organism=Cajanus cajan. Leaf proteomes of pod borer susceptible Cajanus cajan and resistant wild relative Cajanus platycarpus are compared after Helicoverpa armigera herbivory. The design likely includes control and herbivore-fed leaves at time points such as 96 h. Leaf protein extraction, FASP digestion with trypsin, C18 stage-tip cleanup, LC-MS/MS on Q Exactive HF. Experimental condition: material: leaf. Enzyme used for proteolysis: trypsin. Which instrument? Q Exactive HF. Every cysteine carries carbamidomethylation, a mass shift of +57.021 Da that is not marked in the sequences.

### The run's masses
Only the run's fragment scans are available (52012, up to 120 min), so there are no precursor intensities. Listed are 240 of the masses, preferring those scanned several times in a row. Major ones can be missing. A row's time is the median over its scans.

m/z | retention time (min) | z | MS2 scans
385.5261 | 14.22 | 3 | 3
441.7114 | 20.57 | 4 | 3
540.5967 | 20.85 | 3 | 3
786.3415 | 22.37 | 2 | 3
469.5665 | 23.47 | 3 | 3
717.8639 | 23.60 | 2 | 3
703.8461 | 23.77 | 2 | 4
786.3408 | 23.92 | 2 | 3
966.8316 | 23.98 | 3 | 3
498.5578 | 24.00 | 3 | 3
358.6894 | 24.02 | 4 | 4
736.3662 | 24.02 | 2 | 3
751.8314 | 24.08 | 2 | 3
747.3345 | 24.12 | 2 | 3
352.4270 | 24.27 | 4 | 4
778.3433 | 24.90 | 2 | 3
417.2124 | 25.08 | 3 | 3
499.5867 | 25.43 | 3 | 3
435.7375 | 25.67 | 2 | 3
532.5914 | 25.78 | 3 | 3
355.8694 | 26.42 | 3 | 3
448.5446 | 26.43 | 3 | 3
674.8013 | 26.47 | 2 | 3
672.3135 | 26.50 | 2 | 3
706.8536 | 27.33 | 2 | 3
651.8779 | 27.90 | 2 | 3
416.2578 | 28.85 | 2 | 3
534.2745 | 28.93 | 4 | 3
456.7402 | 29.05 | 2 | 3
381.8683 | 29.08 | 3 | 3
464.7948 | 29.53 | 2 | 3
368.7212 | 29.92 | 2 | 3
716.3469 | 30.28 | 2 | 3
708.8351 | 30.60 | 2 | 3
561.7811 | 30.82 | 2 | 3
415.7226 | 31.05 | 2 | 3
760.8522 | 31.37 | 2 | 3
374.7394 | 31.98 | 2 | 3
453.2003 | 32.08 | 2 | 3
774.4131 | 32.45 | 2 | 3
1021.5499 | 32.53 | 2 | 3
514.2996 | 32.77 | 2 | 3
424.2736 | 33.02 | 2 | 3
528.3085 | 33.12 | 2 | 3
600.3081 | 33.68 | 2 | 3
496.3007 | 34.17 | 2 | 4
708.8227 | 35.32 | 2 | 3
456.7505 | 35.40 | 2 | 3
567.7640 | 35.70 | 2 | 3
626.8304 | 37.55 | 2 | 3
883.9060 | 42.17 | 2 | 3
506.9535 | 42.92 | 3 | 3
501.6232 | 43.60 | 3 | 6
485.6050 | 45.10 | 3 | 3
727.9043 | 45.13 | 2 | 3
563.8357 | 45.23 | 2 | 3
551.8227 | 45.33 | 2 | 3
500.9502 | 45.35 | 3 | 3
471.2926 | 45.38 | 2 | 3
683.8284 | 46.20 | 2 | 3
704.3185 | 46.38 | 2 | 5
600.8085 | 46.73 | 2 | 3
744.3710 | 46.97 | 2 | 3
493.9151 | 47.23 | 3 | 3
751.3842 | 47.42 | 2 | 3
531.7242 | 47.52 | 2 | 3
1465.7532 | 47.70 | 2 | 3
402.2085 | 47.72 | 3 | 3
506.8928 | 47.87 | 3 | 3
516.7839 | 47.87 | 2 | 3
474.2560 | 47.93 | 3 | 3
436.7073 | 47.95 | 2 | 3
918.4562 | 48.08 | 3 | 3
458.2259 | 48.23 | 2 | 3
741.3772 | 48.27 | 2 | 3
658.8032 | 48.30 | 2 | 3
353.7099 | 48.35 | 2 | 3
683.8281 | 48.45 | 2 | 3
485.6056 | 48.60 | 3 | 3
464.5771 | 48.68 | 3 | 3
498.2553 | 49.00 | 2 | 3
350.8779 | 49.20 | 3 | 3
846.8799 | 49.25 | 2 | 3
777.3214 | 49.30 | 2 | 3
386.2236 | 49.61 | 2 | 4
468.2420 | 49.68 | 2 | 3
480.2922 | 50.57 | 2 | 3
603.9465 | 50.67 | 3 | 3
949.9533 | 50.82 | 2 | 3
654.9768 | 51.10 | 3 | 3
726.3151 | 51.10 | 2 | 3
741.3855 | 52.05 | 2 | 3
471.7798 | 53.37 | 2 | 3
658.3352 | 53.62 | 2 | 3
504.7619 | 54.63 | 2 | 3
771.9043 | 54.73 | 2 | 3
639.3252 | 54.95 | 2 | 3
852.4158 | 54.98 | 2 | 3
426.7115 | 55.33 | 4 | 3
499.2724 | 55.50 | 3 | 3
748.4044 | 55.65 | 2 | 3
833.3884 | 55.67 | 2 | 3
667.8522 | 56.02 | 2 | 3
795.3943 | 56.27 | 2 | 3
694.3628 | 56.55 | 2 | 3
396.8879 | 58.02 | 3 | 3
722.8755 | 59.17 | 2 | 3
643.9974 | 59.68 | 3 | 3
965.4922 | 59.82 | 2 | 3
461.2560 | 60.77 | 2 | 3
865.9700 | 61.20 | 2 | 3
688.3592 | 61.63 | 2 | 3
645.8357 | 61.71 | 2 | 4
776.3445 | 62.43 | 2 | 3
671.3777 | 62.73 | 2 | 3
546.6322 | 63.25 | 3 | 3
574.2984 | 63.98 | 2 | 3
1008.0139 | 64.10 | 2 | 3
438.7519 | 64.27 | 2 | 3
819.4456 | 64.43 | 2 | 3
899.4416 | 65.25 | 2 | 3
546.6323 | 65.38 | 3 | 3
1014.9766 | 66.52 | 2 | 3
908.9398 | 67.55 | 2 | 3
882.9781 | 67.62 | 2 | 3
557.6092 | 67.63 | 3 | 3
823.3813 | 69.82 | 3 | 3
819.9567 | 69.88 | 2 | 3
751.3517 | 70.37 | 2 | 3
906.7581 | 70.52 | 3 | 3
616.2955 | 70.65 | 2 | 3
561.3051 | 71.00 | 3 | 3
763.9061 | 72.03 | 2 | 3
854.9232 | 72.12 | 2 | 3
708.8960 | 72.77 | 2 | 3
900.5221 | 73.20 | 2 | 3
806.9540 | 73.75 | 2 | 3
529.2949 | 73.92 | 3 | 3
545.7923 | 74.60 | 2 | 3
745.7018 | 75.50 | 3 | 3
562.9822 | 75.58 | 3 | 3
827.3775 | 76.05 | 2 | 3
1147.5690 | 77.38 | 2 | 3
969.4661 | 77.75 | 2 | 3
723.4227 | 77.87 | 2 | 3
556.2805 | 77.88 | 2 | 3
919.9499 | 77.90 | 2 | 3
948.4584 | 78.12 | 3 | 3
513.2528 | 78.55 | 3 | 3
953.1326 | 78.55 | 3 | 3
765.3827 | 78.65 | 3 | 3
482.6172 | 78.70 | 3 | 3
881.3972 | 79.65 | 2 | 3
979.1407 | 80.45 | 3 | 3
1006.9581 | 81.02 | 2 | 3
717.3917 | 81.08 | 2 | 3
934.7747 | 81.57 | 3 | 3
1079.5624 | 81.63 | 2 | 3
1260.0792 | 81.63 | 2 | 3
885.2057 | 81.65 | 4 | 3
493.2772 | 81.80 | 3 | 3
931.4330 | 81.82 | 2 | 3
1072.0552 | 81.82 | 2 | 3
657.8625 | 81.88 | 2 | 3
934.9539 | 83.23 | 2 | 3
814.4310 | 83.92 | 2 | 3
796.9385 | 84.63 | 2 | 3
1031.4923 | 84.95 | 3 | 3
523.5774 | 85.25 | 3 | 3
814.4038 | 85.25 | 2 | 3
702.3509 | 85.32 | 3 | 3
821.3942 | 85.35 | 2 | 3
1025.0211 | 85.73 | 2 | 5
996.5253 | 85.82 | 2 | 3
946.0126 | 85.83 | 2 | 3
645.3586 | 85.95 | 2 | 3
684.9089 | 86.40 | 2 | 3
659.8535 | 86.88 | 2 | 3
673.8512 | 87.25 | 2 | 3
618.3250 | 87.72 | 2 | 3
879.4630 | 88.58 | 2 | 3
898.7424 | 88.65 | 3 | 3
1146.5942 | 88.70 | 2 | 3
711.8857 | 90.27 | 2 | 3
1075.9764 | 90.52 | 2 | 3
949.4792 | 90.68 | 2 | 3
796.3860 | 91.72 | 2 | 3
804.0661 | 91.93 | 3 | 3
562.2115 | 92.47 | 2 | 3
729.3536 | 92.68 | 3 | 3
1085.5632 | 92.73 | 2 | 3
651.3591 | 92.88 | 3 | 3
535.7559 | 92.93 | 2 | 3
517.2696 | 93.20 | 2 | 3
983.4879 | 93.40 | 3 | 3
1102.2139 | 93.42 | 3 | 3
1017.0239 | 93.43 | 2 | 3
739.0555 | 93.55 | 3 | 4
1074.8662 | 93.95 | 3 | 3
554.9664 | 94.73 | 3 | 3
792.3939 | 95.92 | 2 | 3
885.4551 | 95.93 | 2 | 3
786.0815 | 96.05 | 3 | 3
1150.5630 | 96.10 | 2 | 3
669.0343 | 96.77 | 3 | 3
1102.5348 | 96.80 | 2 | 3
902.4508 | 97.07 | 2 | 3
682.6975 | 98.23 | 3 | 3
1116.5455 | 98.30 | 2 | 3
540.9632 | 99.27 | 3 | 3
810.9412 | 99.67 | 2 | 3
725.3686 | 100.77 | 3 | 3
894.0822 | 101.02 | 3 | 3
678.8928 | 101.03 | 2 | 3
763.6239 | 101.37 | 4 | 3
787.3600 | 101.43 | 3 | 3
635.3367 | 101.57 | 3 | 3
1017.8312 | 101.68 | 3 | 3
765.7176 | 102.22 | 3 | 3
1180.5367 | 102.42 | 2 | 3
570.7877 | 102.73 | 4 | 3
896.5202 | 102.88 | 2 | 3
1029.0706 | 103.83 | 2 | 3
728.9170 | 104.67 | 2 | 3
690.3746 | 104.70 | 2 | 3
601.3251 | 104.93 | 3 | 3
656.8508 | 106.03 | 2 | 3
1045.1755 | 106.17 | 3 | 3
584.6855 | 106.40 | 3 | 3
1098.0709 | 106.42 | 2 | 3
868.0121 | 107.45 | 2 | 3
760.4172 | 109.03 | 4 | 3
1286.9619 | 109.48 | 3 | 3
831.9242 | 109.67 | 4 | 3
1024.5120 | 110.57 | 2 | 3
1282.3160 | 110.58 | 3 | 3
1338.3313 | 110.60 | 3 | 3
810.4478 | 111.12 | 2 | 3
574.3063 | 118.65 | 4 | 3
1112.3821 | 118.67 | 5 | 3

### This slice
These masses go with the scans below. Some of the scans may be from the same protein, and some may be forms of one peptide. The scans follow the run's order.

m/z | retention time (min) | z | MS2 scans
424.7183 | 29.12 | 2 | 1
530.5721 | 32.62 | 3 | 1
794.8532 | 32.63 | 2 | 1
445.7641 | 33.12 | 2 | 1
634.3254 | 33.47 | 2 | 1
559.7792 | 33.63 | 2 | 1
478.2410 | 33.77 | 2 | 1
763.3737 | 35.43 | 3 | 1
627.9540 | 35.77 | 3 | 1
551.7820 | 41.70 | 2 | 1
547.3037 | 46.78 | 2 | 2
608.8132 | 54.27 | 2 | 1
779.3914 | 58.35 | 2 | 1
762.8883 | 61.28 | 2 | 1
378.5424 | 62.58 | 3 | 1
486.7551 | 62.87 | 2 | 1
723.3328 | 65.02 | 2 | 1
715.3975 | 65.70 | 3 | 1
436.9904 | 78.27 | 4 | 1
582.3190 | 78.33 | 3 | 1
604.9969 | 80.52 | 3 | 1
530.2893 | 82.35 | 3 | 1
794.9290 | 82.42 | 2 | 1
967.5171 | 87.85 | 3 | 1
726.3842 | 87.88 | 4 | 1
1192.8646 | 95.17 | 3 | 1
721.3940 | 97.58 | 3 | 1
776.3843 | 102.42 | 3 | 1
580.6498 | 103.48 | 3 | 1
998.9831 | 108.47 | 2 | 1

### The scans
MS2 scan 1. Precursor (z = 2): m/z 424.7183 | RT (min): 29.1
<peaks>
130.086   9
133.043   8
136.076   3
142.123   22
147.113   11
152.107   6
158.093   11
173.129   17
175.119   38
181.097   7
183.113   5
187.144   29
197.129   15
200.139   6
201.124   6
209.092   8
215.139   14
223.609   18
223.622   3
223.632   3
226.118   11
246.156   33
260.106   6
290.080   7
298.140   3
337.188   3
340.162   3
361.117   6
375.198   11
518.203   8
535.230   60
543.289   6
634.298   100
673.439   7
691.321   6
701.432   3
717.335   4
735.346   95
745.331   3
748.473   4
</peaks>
Putative peptide: ITVCEAR (near certain, 99%)
Ion assignments: 634.298 y5, 735.346 y6, 535.230 y4, 175.119 y1, 246.156 y2, 187.144 a2, 173.129 int(TV-CO), 197.129 b2-H2O, 215.139 b2, 375.198 y3, 158.093 y1-NH3, 133.043 immonium C(cam), 518.203 y4-NH3, 290.080 int(CE), 201.124 int(TV), 361.117 int(CEA), 260.106 int(VC), 183.113 int(TV-H2O), 717.335 y6-H2O

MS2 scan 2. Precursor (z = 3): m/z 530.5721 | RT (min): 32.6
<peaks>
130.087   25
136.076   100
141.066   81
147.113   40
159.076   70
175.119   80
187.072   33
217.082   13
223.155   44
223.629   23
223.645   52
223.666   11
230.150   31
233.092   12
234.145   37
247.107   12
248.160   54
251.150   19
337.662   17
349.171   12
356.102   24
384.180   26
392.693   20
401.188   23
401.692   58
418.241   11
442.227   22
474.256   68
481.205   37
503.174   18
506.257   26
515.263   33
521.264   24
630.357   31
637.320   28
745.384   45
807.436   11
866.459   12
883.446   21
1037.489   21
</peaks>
Putative peptide: GEYDEETKYPETK picked at isotope +1 (near certain, 99%)
Ion assignments: 136.076 immonium Y, 159.076 a2, 474.256 y4, 248.160 y2, 147.113 y1, 187.072 b2, 230.150 y2-H2O, 637.320 y5, 130.087 y1-NH3, 866.459 y7

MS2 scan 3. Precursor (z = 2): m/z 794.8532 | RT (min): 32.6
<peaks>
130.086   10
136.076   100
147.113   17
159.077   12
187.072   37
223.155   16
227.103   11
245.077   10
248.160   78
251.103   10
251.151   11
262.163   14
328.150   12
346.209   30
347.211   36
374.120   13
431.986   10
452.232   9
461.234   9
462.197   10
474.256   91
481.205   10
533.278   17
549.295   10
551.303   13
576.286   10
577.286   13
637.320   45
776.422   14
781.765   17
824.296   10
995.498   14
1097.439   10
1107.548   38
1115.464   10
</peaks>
Putative peptide: GEYDEETKYPETK (near certain, 99%)
Ion assignments: 136.076 immonium Y, 474.256 y4, 248.160 y2, 637.320 y5, 187.072 b2, 147.113 y1, 995.498 y8, 374.120 int(DEE), 159.077 a2, 328.150 int(PET), 227.103 int(PE), 1097.439 b9-H2O, 130.086 y1-NH3, 1115.464 b9, 824.296 b7, 245.077 int(DE)

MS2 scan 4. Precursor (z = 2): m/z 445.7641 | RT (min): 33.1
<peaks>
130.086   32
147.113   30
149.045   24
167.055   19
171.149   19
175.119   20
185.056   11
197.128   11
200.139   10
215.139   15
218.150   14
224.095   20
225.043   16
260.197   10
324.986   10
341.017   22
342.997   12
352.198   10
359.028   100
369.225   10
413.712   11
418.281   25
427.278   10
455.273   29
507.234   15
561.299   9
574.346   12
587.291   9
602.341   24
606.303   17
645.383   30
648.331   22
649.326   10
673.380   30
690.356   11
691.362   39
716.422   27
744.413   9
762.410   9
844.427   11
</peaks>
Putative peptide: RANLFAAK (likely, 75%); else another sequence or form (long shot, 25%)
Ion assignments: 130.086 y1-NH3, 673.380 b6, 645.383 a6, 147.113 y1, 455.273 b4, 716.422 a7, 602.341 b5, 218.150 y2, 574.346 a5, 200.139 y2-H2O, 427.278 a4, 744.413 b7

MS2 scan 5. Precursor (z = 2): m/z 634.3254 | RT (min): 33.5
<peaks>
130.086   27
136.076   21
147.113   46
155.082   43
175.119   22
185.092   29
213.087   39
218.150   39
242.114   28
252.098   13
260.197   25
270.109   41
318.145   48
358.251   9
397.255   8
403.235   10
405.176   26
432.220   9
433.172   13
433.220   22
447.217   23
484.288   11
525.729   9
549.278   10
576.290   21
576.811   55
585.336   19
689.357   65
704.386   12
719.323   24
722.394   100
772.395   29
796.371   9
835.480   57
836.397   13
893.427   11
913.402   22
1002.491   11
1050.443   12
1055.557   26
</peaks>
Putative peptide: DPGYIHTSHLK (near certain, 99%)
Ion assignments: 722.394 y6, 835.480 y7, 576.811 y10²⁺, 318.145 int(PGY), 147.113 y1, 155.082 int(PG), 270.109 b3, 213.087 b2, 185.092 a2, 242.114 a3, 130.086 y1-NH3, 1055.557 y9, 405.176 a4, 260.197 y2, 136.076 immonium Y, 585.336 y5, 433.172 b4, 252.098 b3-H2O, 704.386 y6-H2O, 484.288 y4, 397.255 y3

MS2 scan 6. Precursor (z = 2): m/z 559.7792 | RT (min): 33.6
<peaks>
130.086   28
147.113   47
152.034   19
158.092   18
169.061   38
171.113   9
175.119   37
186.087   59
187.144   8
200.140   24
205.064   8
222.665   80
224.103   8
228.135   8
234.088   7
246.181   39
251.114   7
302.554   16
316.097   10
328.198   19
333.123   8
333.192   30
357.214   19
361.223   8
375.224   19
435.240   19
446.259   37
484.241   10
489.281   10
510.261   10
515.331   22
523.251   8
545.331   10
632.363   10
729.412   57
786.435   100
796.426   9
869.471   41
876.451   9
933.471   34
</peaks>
Putative peptide: GQM(+15.99)GPSVAEVK (near certain, 99%)
Ion assignments: 786.435 y8, 186.087 b2, 729.412 y7, 147.113 y1, 869.471 y9-CH4SO, 246.181 y2, 169.061 b2-NH3, 446.259 y4, 933.471 y9, 130.086 y1-NH3, 357.214 y3-H2O, 375.224 y3, 158.092 a2, 545.331 y5, 484.241 int(PSVAE), 316.097 b3-NH3, 632.363 y6, 171.113 int(VA), 333.123 b3, 205.064 int(M(+15.99)G)

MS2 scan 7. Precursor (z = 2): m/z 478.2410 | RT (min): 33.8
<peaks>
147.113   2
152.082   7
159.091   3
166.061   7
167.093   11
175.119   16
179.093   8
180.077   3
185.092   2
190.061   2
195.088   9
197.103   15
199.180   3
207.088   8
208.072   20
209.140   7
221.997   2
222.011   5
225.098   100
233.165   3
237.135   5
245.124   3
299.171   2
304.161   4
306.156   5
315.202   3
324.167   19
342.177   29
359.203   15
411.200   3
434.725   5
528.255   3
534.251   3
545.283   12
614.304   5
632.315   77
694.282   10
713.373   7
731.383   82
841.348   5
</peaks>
Putative peptide: SHVSWPSR (near certain, 99%)
Ion assignments: 225.098 b2, 731.383 y6, 632.315 y5, 342.177 y3-NH3, 324.167 b3, 175.119 y1, 359.203 y3, 197.103 a2, 545.283 y4, 207.088 b2-H2O, 713.373 y6-H2O, 209.140 int(HV-CO), 237.135 int(HV), 434.725 y7²⁺, 306.156 b3-H2O, 614.304 y5-H2O, 159.091 immonium W, 245.124 y2-NH3, 528.255 y4-NH3, 411.200 b4, 185.092 int(PS)

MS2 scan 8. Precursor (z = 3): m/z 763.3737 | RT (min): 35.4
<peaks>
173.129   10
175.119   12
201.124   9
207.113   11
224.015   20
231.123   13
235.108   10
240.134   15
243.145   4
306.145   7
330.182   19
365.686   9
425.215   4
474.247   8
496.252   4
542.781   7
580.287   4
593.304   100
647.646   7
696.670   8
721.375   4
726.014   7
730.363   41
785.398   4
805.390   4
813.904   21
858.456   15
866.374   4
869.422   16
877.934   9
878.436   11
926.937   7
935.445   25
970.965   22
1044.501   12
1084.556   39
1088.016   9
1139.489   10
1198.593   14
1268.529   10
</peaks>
Putative peptide: no peptide assigned

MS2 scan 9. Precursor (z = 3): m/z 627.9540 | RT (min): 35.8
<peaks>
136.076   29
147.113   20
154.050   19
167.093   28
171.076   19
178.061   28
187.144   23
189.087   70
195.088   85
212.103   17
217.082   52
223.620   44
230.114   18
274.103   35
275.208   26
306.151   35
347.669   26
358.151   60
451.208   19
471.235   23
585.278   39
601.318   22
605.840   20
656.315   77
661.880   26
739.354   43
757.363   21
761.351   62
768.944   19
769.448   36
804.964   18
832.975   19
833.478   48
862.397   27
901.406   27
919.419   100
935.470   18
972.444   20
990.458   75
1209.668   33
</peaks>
Putative peptide: none found

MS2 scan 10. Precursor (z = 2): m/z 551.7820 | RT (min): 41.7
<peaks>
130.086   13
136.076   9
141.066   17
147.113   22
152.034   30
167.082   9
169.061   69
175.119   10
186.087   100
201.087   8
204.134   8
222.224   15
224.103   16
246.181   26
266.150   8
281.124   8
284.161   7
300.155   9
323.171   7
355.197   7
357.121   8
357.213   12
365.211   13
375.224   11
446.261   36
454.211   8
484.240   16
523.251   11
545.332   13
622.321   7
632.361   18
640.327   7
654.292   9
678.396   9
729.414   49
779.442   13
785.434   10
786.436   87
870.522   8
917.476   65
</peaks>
Compared with scan 6, the neutral mass is about 15.99 Da lighter. Shared peaks include that scan's y1, y2, y3, y4, y5, y6, y7 and y8. Moved by the same mass: that scan's y9 to 917.476.
Putative peptide: GQMGPSVAEVK (near certain, 99%)
Ion assignments: 186.087 b2, 786.436 y8, 169.061 b2-NH3, 917.476 y9, 729.414 y7, 446.261 y4, 246.181 y2, 147.113 y1, 632.361 y6, 484.240 int(PSVAE), 365.211 y7²⁺, 130.086 y1-NH3, 545.332 y5, 357.213 y3-H2O, 375.224 y3, 300.155 int(VAE), 201.087 int(AE), 357.121 b4-NH3, 266.150 int(PSV-H2O), 284.161 int(PSV), 355.197 int(PSVA)

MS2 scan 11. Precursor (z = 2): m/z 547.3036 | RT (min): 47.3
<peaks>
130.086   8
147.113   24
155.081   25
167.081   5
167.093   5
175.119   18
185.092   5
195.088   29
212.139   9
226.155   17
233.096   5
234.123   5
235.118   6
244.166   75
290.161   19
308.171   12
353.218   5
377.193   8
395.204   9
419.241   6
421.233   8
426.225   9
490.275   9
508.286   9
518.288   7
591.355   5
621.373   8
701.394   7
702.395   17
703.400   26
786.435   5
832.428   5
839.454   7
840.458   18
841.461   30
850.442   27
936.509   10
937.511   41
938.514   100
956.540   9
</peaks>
Putative peptide: HGLSILNDPK (near certain, 99%)
Ion assignments: 244.166 y2, 195.088 b2, 850.442 b8, 147.113 y1, 290.161 b3-H2O, 226.155 y2-H2O, 308.171 b3, 956.540 y9, 490.275 b5-H2O, 508.286 b5, 395.204 b4, 130.086 y1-NH3, 377.193 b4-H2O, 621.373 b6, 167.093 a2, 786.435 y7, 832.428 b8-H2O

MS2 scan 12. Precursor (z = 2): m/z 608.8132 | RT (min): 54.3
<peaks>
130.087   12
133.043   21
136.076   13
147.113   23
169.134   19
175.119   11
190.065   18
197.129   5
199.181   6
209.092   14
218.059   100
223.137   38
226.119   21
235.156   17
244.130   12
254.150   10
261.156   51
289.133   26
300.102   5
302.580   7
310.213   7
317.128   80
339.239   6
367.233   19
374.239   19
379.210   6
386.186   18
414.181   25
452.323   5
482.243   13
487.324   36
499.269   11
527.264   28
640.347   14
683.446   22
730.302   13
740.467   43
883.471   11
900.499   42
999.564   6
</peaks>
Putative peptide: CGVCGPVLINK (near certain, 99%)
Ion assignments: 218.059 b2, 317.128 b3, 261.156 y2, 740.467 y7, 900.499 y8, 487.324 y4, 289.133 a3, 414.181 int(VCGP), 147.113 y1, 683.446 y6, 133.043 a1, 374.239 y3, 169.134 int(PV-CO), 367.233 int(GPVL), 190.065 a2, 730.302 b7, 130.087 y1-NH3, 244.130 y2-NH3, 883.471 y8-NH3, 254.150 int(GPV), 310.213 int(PVL), 999.564 y9, 197.129 int(PV)

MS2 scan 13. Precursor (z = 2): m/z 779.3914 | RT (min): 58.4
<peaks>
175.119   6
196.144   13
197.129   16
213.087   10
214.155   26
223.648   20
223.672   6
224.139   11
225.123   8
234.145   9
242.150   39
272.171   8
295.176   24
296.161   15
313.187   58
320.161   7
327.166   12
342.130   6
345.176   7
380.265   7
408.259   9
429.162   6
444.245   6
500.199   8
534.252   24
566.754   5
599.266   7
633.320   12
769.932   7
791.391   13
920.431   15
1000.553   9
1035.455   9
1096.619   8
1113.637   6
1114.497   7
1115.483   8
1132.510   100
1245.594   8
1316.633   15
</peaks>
Putative peptide: QLALPDESAVNGESK (near certain, 99%)
Ion assignments: 1132.510 y11, 313.187 b3, 242.150 b2, 214.155 a2, 534.252 y5, 295.176 b3-H2O, 296.161 b3-NH3, 920.431 y9, 1316.633 y13, 791.391 y8, 633.320 y6, 224.139 b2-H2O, 213.087 int(PD), 1035.455 y10, 408.259 b4-H2O, 234.145 y2, 225.123 b2-NH3, 500.199 int(PDESA), 1115.483 y11-NH3, 1245.594 y12, 599.266 int(PDESAV), 1114.497 y11-H2O, 345.176 y3-H2O, 342.130 int(PDE), 429.162 int(PDES), 566.754 y11²⁺

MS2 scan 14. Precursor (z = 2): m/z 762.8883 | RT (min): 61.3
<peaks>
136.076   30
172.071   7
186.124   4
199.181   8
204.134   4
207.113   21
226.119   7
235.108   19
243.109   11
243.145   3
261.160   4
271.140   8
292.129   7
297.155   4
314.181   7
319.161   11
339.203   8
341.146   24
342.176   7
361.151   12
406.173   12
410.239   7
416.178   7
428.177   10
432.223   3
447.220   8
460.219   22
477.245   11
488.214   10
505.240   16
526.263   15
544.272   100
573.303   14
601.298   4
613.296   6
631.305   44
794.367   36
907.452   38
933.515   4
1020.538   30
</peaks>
Putative peptide: YAGNVIIYSPGADGK (near certain, 99%)
Ion assignments: 544.272 y6, 631.305 y7, 907.452 y9, 794.367 y8, 1020.538 y10, 136.076 immonium Y, 341.146 int(PGAD), 207.113 a2, 235.108 b2, 505.240 b5, 526.263 y6-H2O, 406.173 b4, 477.245 a5, 243.109 int(AGN), 319.161 y3, 488.214 b5-NH3, 447.220 y5, 271.140 int(GNV), 226.119 int(PGA), 342.176 int(AGNV), 172.071 int(GN), 292.129 b3, 613.296 y7-H2O, 601.298 b6-NH3, 204.134 y2, 186.124 y2-H2O

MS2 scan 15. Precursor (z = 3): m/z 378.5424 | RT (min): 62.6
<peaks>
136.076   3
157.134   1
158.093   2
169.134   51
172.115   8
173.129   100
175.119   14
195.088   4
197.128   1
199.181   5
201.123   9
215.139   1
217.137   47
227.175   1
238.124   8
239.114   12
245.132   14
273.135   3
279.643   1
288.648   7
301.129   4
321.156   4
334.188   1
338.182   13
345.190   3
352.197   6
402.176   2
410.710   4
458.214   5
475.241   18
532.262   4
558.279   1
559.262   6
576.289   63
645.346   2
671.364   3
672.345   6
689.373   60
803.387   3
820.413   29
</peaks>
Putative peptide: SLLMITHYR (near certain, 99%)
Ion assignments: 173.129 a2, 576.289 y4, 689.373 y5, 217.137 int(LM-CO), 820.413 y6, 475.241 y3, 245.132 int(LM), 175.119 y1, 338.182 y2, 239.114 int(TH), 201.123 b2, 238.124 y3²⁺, 288.648 y4²⁺, 352.197 int(ITH), 559.262 y4-NH3, 672.345 y5-NH3, 458.214 y3-NH3, 199.181 int(LL-CO), 410.710 y6²⁺, 321.156 y2-NH3, 301.129 int(HY), 136.076 immonium Y, 345.190 y5²⁺, 671.364 y5-H2O, 803.387 y6-NH3, 273.135 int(HY-CO), 158.093 y1-NH3, 402.176 int(THY), 215.139 int(IT), 279.643 y4-H2O²⁺, 334.188 int(ITH-H2O), 558.279 y4-H2O, 197.128 int(IT-H2O), 227.175 int(LL)

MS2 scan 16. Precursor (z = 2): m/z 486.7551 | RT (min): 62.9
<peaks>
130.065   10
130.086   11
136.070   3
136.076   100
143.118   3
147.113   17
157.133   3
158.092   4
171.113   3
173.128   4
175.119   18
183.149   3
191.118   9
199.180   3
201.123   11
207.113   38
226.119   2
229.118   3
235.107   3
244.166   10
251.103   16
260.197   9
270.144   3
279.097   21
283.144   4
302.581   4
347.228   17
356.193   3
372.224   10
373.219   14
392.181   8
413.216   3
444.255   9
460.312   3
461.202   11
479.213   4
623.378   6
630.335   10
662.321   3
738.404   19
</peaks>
Putative peptide: AYDYLSIK (near certain, 99%)
Ion assignments: 136.076 immonium Y, 207.113 a2, 279.097 int(YD), 738.404 y6, 347.228 y3, 147.113 y1, 251.103 int(YD-CO), 201.123 int(LS), 130.086 y1-NH3, 260.197 y2, 392.181 int(DYL), 623.378 y5, 173.128 int(LS-CO), 479.213 int(DYLS), 460.312 y4, 235.107 b2

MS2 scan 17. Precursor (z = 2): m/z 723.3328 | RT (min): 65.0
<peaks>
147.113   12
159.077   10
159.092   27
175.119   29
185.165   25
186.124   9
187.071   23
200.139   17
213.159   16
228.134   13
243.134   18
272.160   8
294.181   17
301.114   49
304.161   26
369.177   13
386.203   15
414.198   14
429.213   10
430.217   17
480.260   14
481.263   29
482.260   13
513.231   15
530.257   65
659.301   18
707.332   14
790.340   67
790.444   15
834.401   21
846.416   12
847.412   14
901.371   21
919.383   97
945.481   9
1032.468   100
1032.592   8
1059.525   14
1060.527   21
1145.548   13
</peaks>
Putative peptide: GENLLEMEPEER (near certain, 99%)
Ion assignments: 1032.468 y8, 919.383 y7, 790.340 y6, 530.257 y4, 301.114 b3, 175.119 y1, 304.161 y2, 187.071 b2, 901.371 y7-H2O, 659.301 y5, 243.134 int(LE), 200.139 int(NL-CO), 386.203 a4, 513.231 y4-NH3, 414.198 b4, 228.134 int(NL), 1145.548 y9, 159.077 a2

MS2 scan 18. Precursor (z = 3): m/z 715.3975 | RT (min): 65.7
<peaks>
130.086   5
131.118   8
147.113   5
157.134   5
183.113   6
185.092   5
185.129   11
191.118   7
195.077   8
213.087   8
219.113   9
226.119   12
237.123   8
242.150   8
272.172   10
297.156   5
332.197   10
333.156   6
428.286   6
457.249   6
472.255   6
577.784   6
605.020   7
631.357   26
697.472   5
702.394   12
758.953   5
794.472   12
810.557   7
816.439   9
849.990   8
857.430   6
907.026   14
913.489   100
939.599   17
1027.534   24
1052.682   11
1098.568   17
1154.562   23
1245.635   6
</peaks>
Putative peptide: LVAVSN(+0.98)KIAFANPNAPVYPR picked at isotope +2 (very likely, 90%)
Ion assignments: 913.489 y8, 631.357 y5, 1027.534 y9, 1098.568 y10, 702.394 y6, 185.129 int(IA), 272.172 y2, 332.197 int(IAF), 219.113 int(AF), 816.439 y7, 191.118 int(AF-CO), 333.156 int(FAN), 1245.635 y11, 457.249 y8²⁺, 157.134 int(IA-CO)

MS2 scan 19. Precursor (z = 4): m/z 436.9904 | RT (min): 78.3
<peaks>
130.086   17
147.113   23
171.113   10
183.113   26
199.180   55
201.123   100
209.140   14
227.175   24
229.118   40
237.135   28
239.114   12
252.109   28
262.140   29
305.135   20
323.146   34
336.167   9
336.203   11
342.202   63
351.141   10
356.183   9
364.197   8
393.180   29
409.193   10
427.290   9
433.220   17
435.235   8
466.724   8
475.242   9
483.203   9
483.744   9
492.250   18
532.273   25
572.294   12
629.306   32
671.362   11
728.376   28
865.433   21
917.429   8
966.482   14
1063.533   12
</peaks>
Putative peptide: ILDLLNPTHVHVMDK (near certain, 99%)
Ion assignments: 201.123 int(LD-CO), 342.202 b3, 199.180 a2, 229.118 int(LD), 629.306 y5, 262.140 y2, 393.180 y3, 728.376 y6, 237.135 int(HV), 532.273 y9²⁺, 227.175 b2, 147.113 y1, 865.433 y7, 492.250 y4, 433.220 y7²⁺, 130.086 y1-NH3, 209.140 int(HV-CO), 966.482 y8, 572.294 int(PTHVH), 239.114 int(TH), 1063.533 y9, 336.203 int(VHV), 671.362 int(PTHVHV), 336.167 int(PTH), 483.744 y8²⁺, 475.242 int(THVH), 483.203 int(HVMD), 435.235 int(PTHV)

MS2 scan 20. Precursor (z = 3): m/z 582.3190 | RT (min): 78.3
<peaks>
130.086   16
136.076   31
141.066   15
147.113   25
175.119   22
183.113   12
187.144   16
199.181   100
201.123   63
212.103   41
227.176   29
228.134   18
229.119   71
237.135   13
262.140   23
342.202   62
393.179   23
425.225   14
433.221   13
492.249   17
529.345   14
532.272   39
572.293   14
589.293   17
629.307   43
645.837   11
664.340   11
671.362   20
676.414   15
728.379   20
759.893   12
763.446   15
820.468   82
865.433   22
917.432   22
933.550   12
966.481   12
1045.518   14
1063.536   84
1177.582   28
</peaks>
The same neutral mass as scan 19, at another charge and at about the same time. The peaks in common include scan 19's y4, y5, y6, y7, y7²⁺, y8, y9 and y9²⁺.
Putative peptide: ILDLLNPTHVHVMDK (near certain, 99%)
Ion assignments: 199.181 a2, 1063.536 y9, 229.119 int(LD), 201.123 int(LD-CO), 342.202 b3, 629.307 y5, 212.103 int(NP), 532.272 y9²⁺, 227.176 b2, 1177.582 y10, 147.113 y1, 393.179 y3, 262.140 y2, 865.433 y7, 671.362 int(PTHVHV), 728.379 y6, 228.134 int(LN), 492.249 y4, 589.293 y10²⁺, 130.086 y1-NH3, 572.293 int(PTHVH), 1045.518 y9-H2O, 237.135 int(HV), 433.221 y7²⁺, 966.481 y8, 759.893 y13²⁺, 645.837 y11²⁺

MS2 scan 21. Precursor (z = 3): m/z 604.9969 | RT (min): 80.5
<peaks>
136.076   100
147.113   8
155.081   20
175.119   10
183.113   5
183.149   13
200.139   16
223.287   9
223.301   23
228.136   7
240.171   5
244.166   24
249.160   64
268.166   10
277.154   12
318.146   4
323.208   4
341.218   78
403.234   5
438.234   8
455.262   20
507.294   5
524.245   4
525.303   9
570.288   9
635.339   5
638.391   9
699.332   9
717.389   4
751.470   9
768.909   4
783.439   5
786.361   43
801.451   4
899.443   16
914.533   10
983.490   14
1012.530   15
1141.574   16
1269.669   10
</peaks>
Putative peptide: IYGPIKELLSEDNPPK (near certain, 99%)
Ion assignments: 136.076 immonium Y, 341.218 y3, 249.160 a2, 786.361 y7, 244.166 y2, 155.081 int(GP), 455.262 y4, 899.443 y8, 1141.574 y10, 1012.530 y9, 277.154 b2, 914.533 b8, 1269.669 y11, 268.166 int(GPI), 570.288 y5, 699.332 y6, 438.234 y4-NH3, 147.113 y1, 228.136 y4²⁺, 635.339 y11²⁺, 783.439 b7-H2O, 801.451 b7, 323.208 y3-H2O, 318.146 int(YGP)

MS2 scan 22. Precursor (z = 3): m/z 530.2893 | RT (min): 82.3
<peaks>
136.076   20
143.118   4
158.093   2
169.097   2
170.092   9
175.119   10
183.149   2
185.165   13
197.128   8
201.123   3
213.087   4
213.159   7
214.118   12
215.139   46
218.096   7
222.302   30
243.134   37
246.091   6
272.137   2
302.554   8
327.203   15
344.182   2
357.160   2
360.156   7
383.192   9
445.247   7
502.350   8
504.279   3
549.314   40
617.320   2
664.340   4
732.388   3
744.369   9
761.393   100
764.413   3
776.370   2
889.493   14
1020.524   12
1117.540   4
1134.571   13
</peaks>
Putative peptide: LELVNMKPDFLNR (near certain, 99%)
Ion assignments: 761.393 y6, 215.139 a2, 549.314 y4, 243.134 b2, 327.203 int(LVN), 889.493 y7, 185.165 int(LV-CO), 1134.571 y9, 214.118 int(VN), 1020.524 y8, 175.119 y1, 744.369 y6-NH3, 218.096 int(NM-CO), 445.247 y7²⁺, 213.159 int(LV), 360.156 int(PDF), 246.091 int(NM), 664.340 y5, 1117.540 y9-NH3, 213.087 int(PD), 617.320 y10²⁺, 272.137 y2-NH3, 158.093 y1-NH3

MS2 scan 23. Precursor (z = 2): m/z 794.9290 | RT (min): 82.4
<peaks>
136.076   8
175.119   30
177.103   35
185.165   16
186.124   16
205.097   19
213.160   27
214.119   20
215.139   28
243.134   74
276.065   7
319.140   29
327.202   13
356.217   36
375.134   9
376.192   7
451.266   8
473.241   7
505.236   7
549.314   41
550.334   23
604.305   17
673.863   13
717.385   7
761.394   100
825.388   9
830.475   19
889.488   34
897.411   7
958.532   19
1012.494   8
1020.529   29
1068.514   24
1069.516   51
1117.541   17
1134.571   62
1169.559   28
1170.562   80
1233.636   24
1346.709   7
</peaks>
The same neutral mass as scan 22, in a different charge state and at about the same time. Recurring here: scan 22's b2, y1, y4, y6, y7, y8 and y9.
Putative peptide: LELVNMKPDFLNR (near certain, 99%)
Ion assignments: 761.394 y6, 243.134 b2, 1134.571 y9, 549.314 y4, 356.217 b3, 889.488 y7, 175.119 y1, 1020.529 y8, 215.139 a2, 213.160 int(LV), 1233.636 y10, 214.119 int(VN), 1117.541 y9-NH3, 186.124 int(VN-CO), 185.165 int(LV-CO), 673.863 y11²⁺, 327.202 int(LVN), 473.241 int(PDFL)

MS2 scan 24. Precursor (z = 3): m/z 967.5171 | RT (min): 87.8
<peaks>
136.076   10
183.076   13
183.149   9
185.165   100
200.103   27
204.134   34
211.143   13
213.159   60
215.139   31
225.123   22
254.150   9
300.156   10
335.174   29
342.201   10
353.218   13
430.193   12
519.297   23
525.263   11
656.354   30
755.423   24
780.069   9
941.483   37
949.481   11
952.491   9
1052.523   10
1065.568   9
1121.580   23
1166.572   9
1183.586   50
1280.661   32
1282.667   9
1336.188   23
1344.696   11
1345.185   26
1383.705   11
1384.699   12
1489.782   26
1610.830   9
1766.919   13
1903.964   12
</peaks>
Putative peptide: IVESNVEILHGVNLTVNQGEVHAIMGK (near certain, 99%)
Ion assignments: 185.165 a2, 213.159 b2, 1183.586 y11, 941.483 y9, 204.134 y2, 215.139 int(LT), 656.354 y6, 335.174 y3, 755.423 y7, 1336.188 y25-NH3²⁺, 519.297 y5, 1121.580 y21-NH3²⁺, 1766.919 y17, 1903.964 y18, 430.193 int(VESN), 1384.699 y13 M+1, 1383.705 y13, 1344.696 y25²⁺, 525.263 b5-H2O, 1052.523 y10-NH3, 342.201 b3, 952.491 y18²⁺, 1282.667 y12, 1610.830 y15, 1065.568 y20²⁺

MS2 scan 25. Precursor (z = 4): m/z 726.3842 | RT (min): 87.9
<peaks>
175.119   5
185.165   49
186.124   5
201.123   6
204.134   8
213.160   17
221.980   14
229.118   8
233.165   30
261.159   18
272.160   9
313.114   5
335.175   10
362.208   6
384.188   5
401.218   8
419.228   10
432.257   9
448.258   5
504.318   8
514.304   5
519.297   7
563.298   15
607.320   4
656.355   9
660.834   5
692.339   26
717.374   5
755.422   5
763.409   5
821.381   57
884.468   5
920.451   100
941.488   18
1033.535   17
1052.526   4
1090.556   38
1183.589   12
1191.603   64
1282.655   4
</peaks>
Putative peptide: IVESN(+0.98)VEILHGVNLTVNQGEVHAIMGK picked at isotope +1 (toss-up, 45%); else IVESNVEILHGVN(+0.98)LTVNQGEVHAIMGK picked at isotope +1 (toss-up, 45%)
Ion assignments for the leading candidate: 185.165 a2, 941.488 y9, 213.160 b2, 1183.589 y11, 335.175 y3, 656.355 y6, 204.134 y2, 519.297 y5, 884.468 y8, 186.124 y2-H2O, 448.258 y4, 755.422 y7, 1052.526 y10-NH3, 1282.655 y12

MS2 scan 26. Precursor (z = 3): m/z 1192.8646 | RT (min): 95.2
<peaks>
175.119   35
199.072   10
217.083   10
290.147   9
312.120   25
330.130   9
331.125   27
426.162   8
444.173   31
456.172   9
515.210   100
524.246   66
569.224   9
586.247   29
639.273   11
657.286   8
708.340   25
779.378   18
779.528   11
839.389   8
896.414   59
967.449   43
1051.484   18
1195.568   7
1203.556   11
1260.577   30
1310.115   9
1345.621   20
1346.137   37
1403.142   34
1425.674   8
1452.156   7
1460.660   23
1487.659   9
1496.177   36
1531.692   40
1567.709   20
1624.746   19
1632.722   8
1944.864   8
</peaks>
Putative peptide: (+42.01)-ASENAAADDAVNGFTRPEMYTENLAGTVDAYDR (near certain, 99%)
Ion assignments: 515.210 b5, 524.246 y4, 896.414 y8, 967.449 y9, 1531.692 y28²⁺, 1496.177 y27²⁺, 175.119 y1, 1403.142 y25²⁺, 444.173 b4, 1260.577 y22²⁺, 586.247 b6, 331.125 int(SEN), 312.120 b3-H2O, 1460.660 y26²⁺, 1345.621 y24²⁺, 1203.556 y21²⁺, 639.273 y5, 199.072 int(SE-H2O), 217.083 int(SE), 1310.115 y23²⁺, 1487.659 y27-NH3²⁺, 290.147 y2, 569.224 b6-NH3, 330.130 b3, 426.162 b4-H2O, 1632.722 b16, 1944.864 y17, 657.286 b7, 839.389 y7, 1452.156 y26-NH3²⁺

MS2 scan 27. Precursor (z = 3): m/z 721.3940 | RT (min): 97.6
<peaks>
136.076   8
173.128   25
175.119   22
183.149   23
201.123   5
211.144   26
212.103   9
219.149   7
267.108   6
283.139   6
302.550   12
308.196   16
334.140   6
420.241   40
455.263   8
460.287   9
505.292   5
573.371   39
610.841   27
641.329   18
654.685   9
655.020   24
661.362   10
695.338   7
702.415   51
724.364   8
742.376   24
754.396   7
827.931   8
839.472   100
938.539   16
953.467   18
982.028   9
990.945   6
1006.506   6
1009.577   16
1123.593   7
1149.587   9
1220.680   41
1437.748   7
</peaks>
Putative peptide: SLPPLFADTPNAVHELTIAR (near certain, 99%)
Ion assignments: 839.472 y7, 702.415 y6, 1220.680 y11, 420.241 y7²⁺, 573.371 y5, 610.841 y11²⁺, 211.144 int(LP), 173.128 a2, 183.149 int(LP-CO), 175.119 y1, 641.329 int(PPLFAD), 938.539 y8, 1009.577 y9, 308.196 int(LPP), 661.362 y12²⁺, 212.103 int(PN), 654.685 y18³⁺, 460.287 y4, 455.263 int(PPLF), 827.931 y15²⁺, 754.396 y14²⁺, 283.139 int(PNA), 334.140 int(FAD), 267.108 int(HE), 201.123 b2, 505.292 y9²⁺

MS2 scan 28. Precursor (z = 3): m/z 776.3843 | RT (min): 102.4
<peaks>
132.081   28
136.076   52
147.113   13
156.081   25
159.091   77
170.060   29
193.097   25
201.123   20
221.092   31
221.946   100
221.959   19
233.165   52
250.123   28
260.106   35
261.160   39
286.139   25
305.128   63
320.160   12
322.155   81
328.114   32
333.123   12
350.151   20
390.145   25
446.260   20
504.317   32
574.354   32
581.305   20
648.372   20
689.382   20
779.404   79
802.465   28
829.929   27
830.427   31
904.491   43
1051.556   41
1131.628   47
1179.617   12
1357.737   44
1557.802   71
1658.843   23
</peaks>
Putative peptide: WYGYVTPDDVSELLDKDIAK (very likely, 90%)
Ion assignments: 322.155 a2, 779.404 y14²⁺, 159.091 immonium W, 1557.802 y14, 136.076 immonium Y, 1131.628 y10, 574.354 y5, 328.114 int(PDD), 830.427 y15²⁺ M+1, 221.092 int(YG), 802.465 y7, 829.929 y15²⁺, 193.097 int(YG-CO), 1658.843 y15, 689.382 y6, 446.260 y4, 201.123 y2-NH3, 350.151 b2, 147.113 y1, 320.160 int(GYV)

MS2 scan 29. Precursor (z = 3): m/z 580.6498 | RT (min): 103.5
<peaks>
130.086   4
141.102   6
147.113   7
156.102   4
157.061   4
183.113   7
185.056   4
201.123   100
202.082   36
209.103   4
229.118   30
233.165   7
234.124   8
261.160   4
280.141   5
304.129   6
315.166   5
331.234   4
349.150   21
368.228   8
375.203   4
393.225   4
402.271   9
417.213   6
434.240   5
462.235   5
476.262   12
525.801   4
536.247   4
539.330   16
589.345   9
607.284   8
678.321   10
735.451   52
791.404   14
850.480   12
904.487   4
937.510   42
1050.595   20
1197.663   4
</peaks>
Putative peptide: none found

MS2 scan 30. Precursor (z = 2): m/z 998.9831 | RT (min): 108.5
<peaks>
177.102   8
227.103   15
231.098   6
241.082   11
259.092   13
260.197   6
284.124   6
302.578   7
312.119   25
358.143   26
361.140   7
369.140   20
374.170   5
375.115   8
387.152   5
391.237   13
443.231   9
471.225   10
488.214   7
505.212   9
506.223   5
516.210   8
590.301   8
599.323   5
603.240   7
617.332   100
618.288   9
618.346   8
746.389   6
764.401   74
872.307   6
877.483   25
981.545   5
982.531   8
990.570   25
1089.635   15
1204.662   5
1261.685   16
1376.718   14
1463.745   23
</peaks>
Putative peptide: EEAGFSDGDVLIFPEMIK (near certain, 99%)
Ion assignments: 617.332 y5, 764.401 y6, 358.143 int(PEM), 990.570 y8, 312.119 b3-H2O, 877.483 y7, 1463.745 y13, 369.140 b4-H2O, 1261.685 y11, 1089.635 y9, 227.103 int(PE), 1376.718 y12, 259.092 b2, 391.237 y3, 241.082 b2-H2O, 471.225 int(PEMI), 505.212 int(FPEM), 375.115 int(SDGD), 516.210 b5-H2O, 603.240 b6-H2O, 260.197 y2, 231.098 a2, 746.389 y6-H2O, 599.323 y5-H2O, 387.152 b4, 374.170 int(FPE), 1204.662 y10

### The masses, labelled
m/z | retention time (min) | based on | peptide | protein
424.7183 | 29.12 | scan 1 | ITVCEAR | Actin patches distal protein 1 (A0A151QVX0)
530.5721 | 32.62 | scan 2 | GEYDEETKYPETK picked at isotope +1 | Vacuolar protein sorting-associated protein 29 (A0A151U1M7)
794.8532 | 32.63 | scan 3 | GEYDEETKYPETK | Vacuolar protein sorting-associated protein 29 (A0A151U1M7)
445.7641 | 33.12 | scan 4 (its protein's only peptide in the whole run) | RANLFAAK (uncertain) | DUF1997 domain-containing protein (A0A151TZF8), if the peptide is right (rests on one peptide)
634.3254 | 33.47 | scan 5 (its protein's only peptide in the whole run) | DPGYIHTSHLK | Purple acid phosphatase (A0A151TF71) (rests on one peptide)
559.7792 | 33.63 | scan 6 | GQM(+15.99)GPSVAEVK | Actin patches distal protein 1 (A0A151QVX0)
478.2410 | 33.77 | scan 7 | SHVSWPSR | Actin patches distal protein 1 (A0A151QVX0)
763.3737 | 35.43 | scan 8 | no label | -
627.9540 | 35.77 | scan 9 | no label | -
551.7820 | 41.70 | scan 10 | GQMGPSVAEVK | Actin patches distal protein 1 (A0A151QVX0)
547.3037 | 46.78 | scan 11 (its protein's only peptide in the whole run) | HGLSILNDPK | ER membrane protein complex subunit 2 (A0A151TXP5) (rests on one peptide)
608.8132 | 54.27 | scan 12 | CGVCGPVLINK | Actin patches distal protein 1 (A0A151QVX0)
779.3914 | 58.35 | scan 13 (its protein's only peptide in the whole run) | QLALPDESAVNGESK | Acyl carrier protein (A0A151STF1) (rests on one peptide)
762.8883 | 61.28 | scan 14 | YAGNVIIYSPGADGK | Actin patches distal protein 1 (A0A151QVX0)
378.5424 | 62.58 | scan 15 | SLLMITHYR | ABC transporter domain-containing protein (A0A151TKG2)
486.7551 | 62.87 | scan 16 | AYDYLSIK | 26S proteasome non-ATPase regulatory subunit 8 (A0A151S4A2)
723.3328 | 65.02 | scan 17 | GENLLEMEPEER | ABC transporter domain-containing protein (A0A151TKG2)
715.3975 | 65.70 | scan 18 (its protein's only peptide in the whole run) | LVAVSN(+0.98)KIAFANPNAPVYPR picked at isotope +2 | Purple acid phosphatase (A0A151TF71) (rests on one peptide)
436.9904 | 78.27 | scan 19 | ILDLLNPTHVHVMDK | ABC transporter domain-containing protein (A0A151TKG2)
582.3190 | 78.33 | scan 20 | ILDLLNPTHVHVMDK | ABC transporter domain-containing protein (A0A151TKG2)
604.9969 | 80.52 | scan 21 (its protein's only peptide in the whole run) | IYGPIKELLSEDNPPK | 1-aminocyclopropane-1-carboxylate oxidase isogeny 1 (A0A151SZ73) (rests on one peptide)
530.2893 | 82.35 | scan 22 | LELVNMKPDFLNR | ABC transporter domain-containing protein (A0A151TKG2)
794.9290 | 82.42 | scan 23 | LELVNMKPDFLNR | ABC transporter domain-containing protein (A0A151TKG2)
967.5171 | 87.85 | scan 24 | IVESNVEILHGVNLTVNQGEVHAIMGK | ABC transporter domain-containing protein (A0A151TKG2)
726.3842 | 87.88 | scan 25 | IVESN(+0.98)VEILHGVNLTVNQGEVHAIMGK picked at isotope +1 (uncertain) | ABC transporter domain-containing protein (A0A151TKG2)
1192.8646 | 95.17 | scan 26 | (+42.01)-ASENAAADDAVNGFTRPEMYTENLAGTVDAYDR | Actin patches distal protein 1 (A0A151QVX0)
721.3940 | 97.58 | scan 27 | SLPPLFADTPNAVHELTIAR | 26S proteasome non-ATPase regulatory subunit 8 (A0A151S4A2)
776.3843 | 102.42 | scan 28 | WYGYVTPDDVSELLDKDIAK | Actin patches distal protein 1 (A0A151QVX0)
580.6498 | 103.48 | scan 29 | no label | -
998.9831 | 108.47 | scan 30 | EEAGFSDGDVLIFPEMIK | Actin patches distal protein 1 (A0A151QVX0)

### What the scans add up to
- Scans 1, 6, 7, 10, 12, 14, 26, 28 and 30: 8 peptides of Actin patches distal protein 1 (KK1_044709, A0A151QVX0). These scans cover residues 2-34, 42-49, 79-103, 151-161, 188-202, 207-226 and 236-246 of its 339 residues.
- Scans 5 and 18: 2 peptides of Purple acid phosphatase (KK1_011952, A0A151TF71). These scans cover residues 161-180 and 243-253 of its 619 residues.
- Scans 15, 17, 19, 20, 22, 23, 24 and 25: 5 peptides of ABC transporter domain-containing protein (KK1_023887, A0A151TKG2). These scans cover residues 50-76, 105-116, 169-181, 238-246 and 248-262 of its 287 residues.
- Scans 16 and 27: 2 peptides of 26S proteasome non-ATPase regulatory subunit 8 (KK1_028607, A0A151S4A2). These scans cover residues 43-62 and 194-201 of its 267 residues.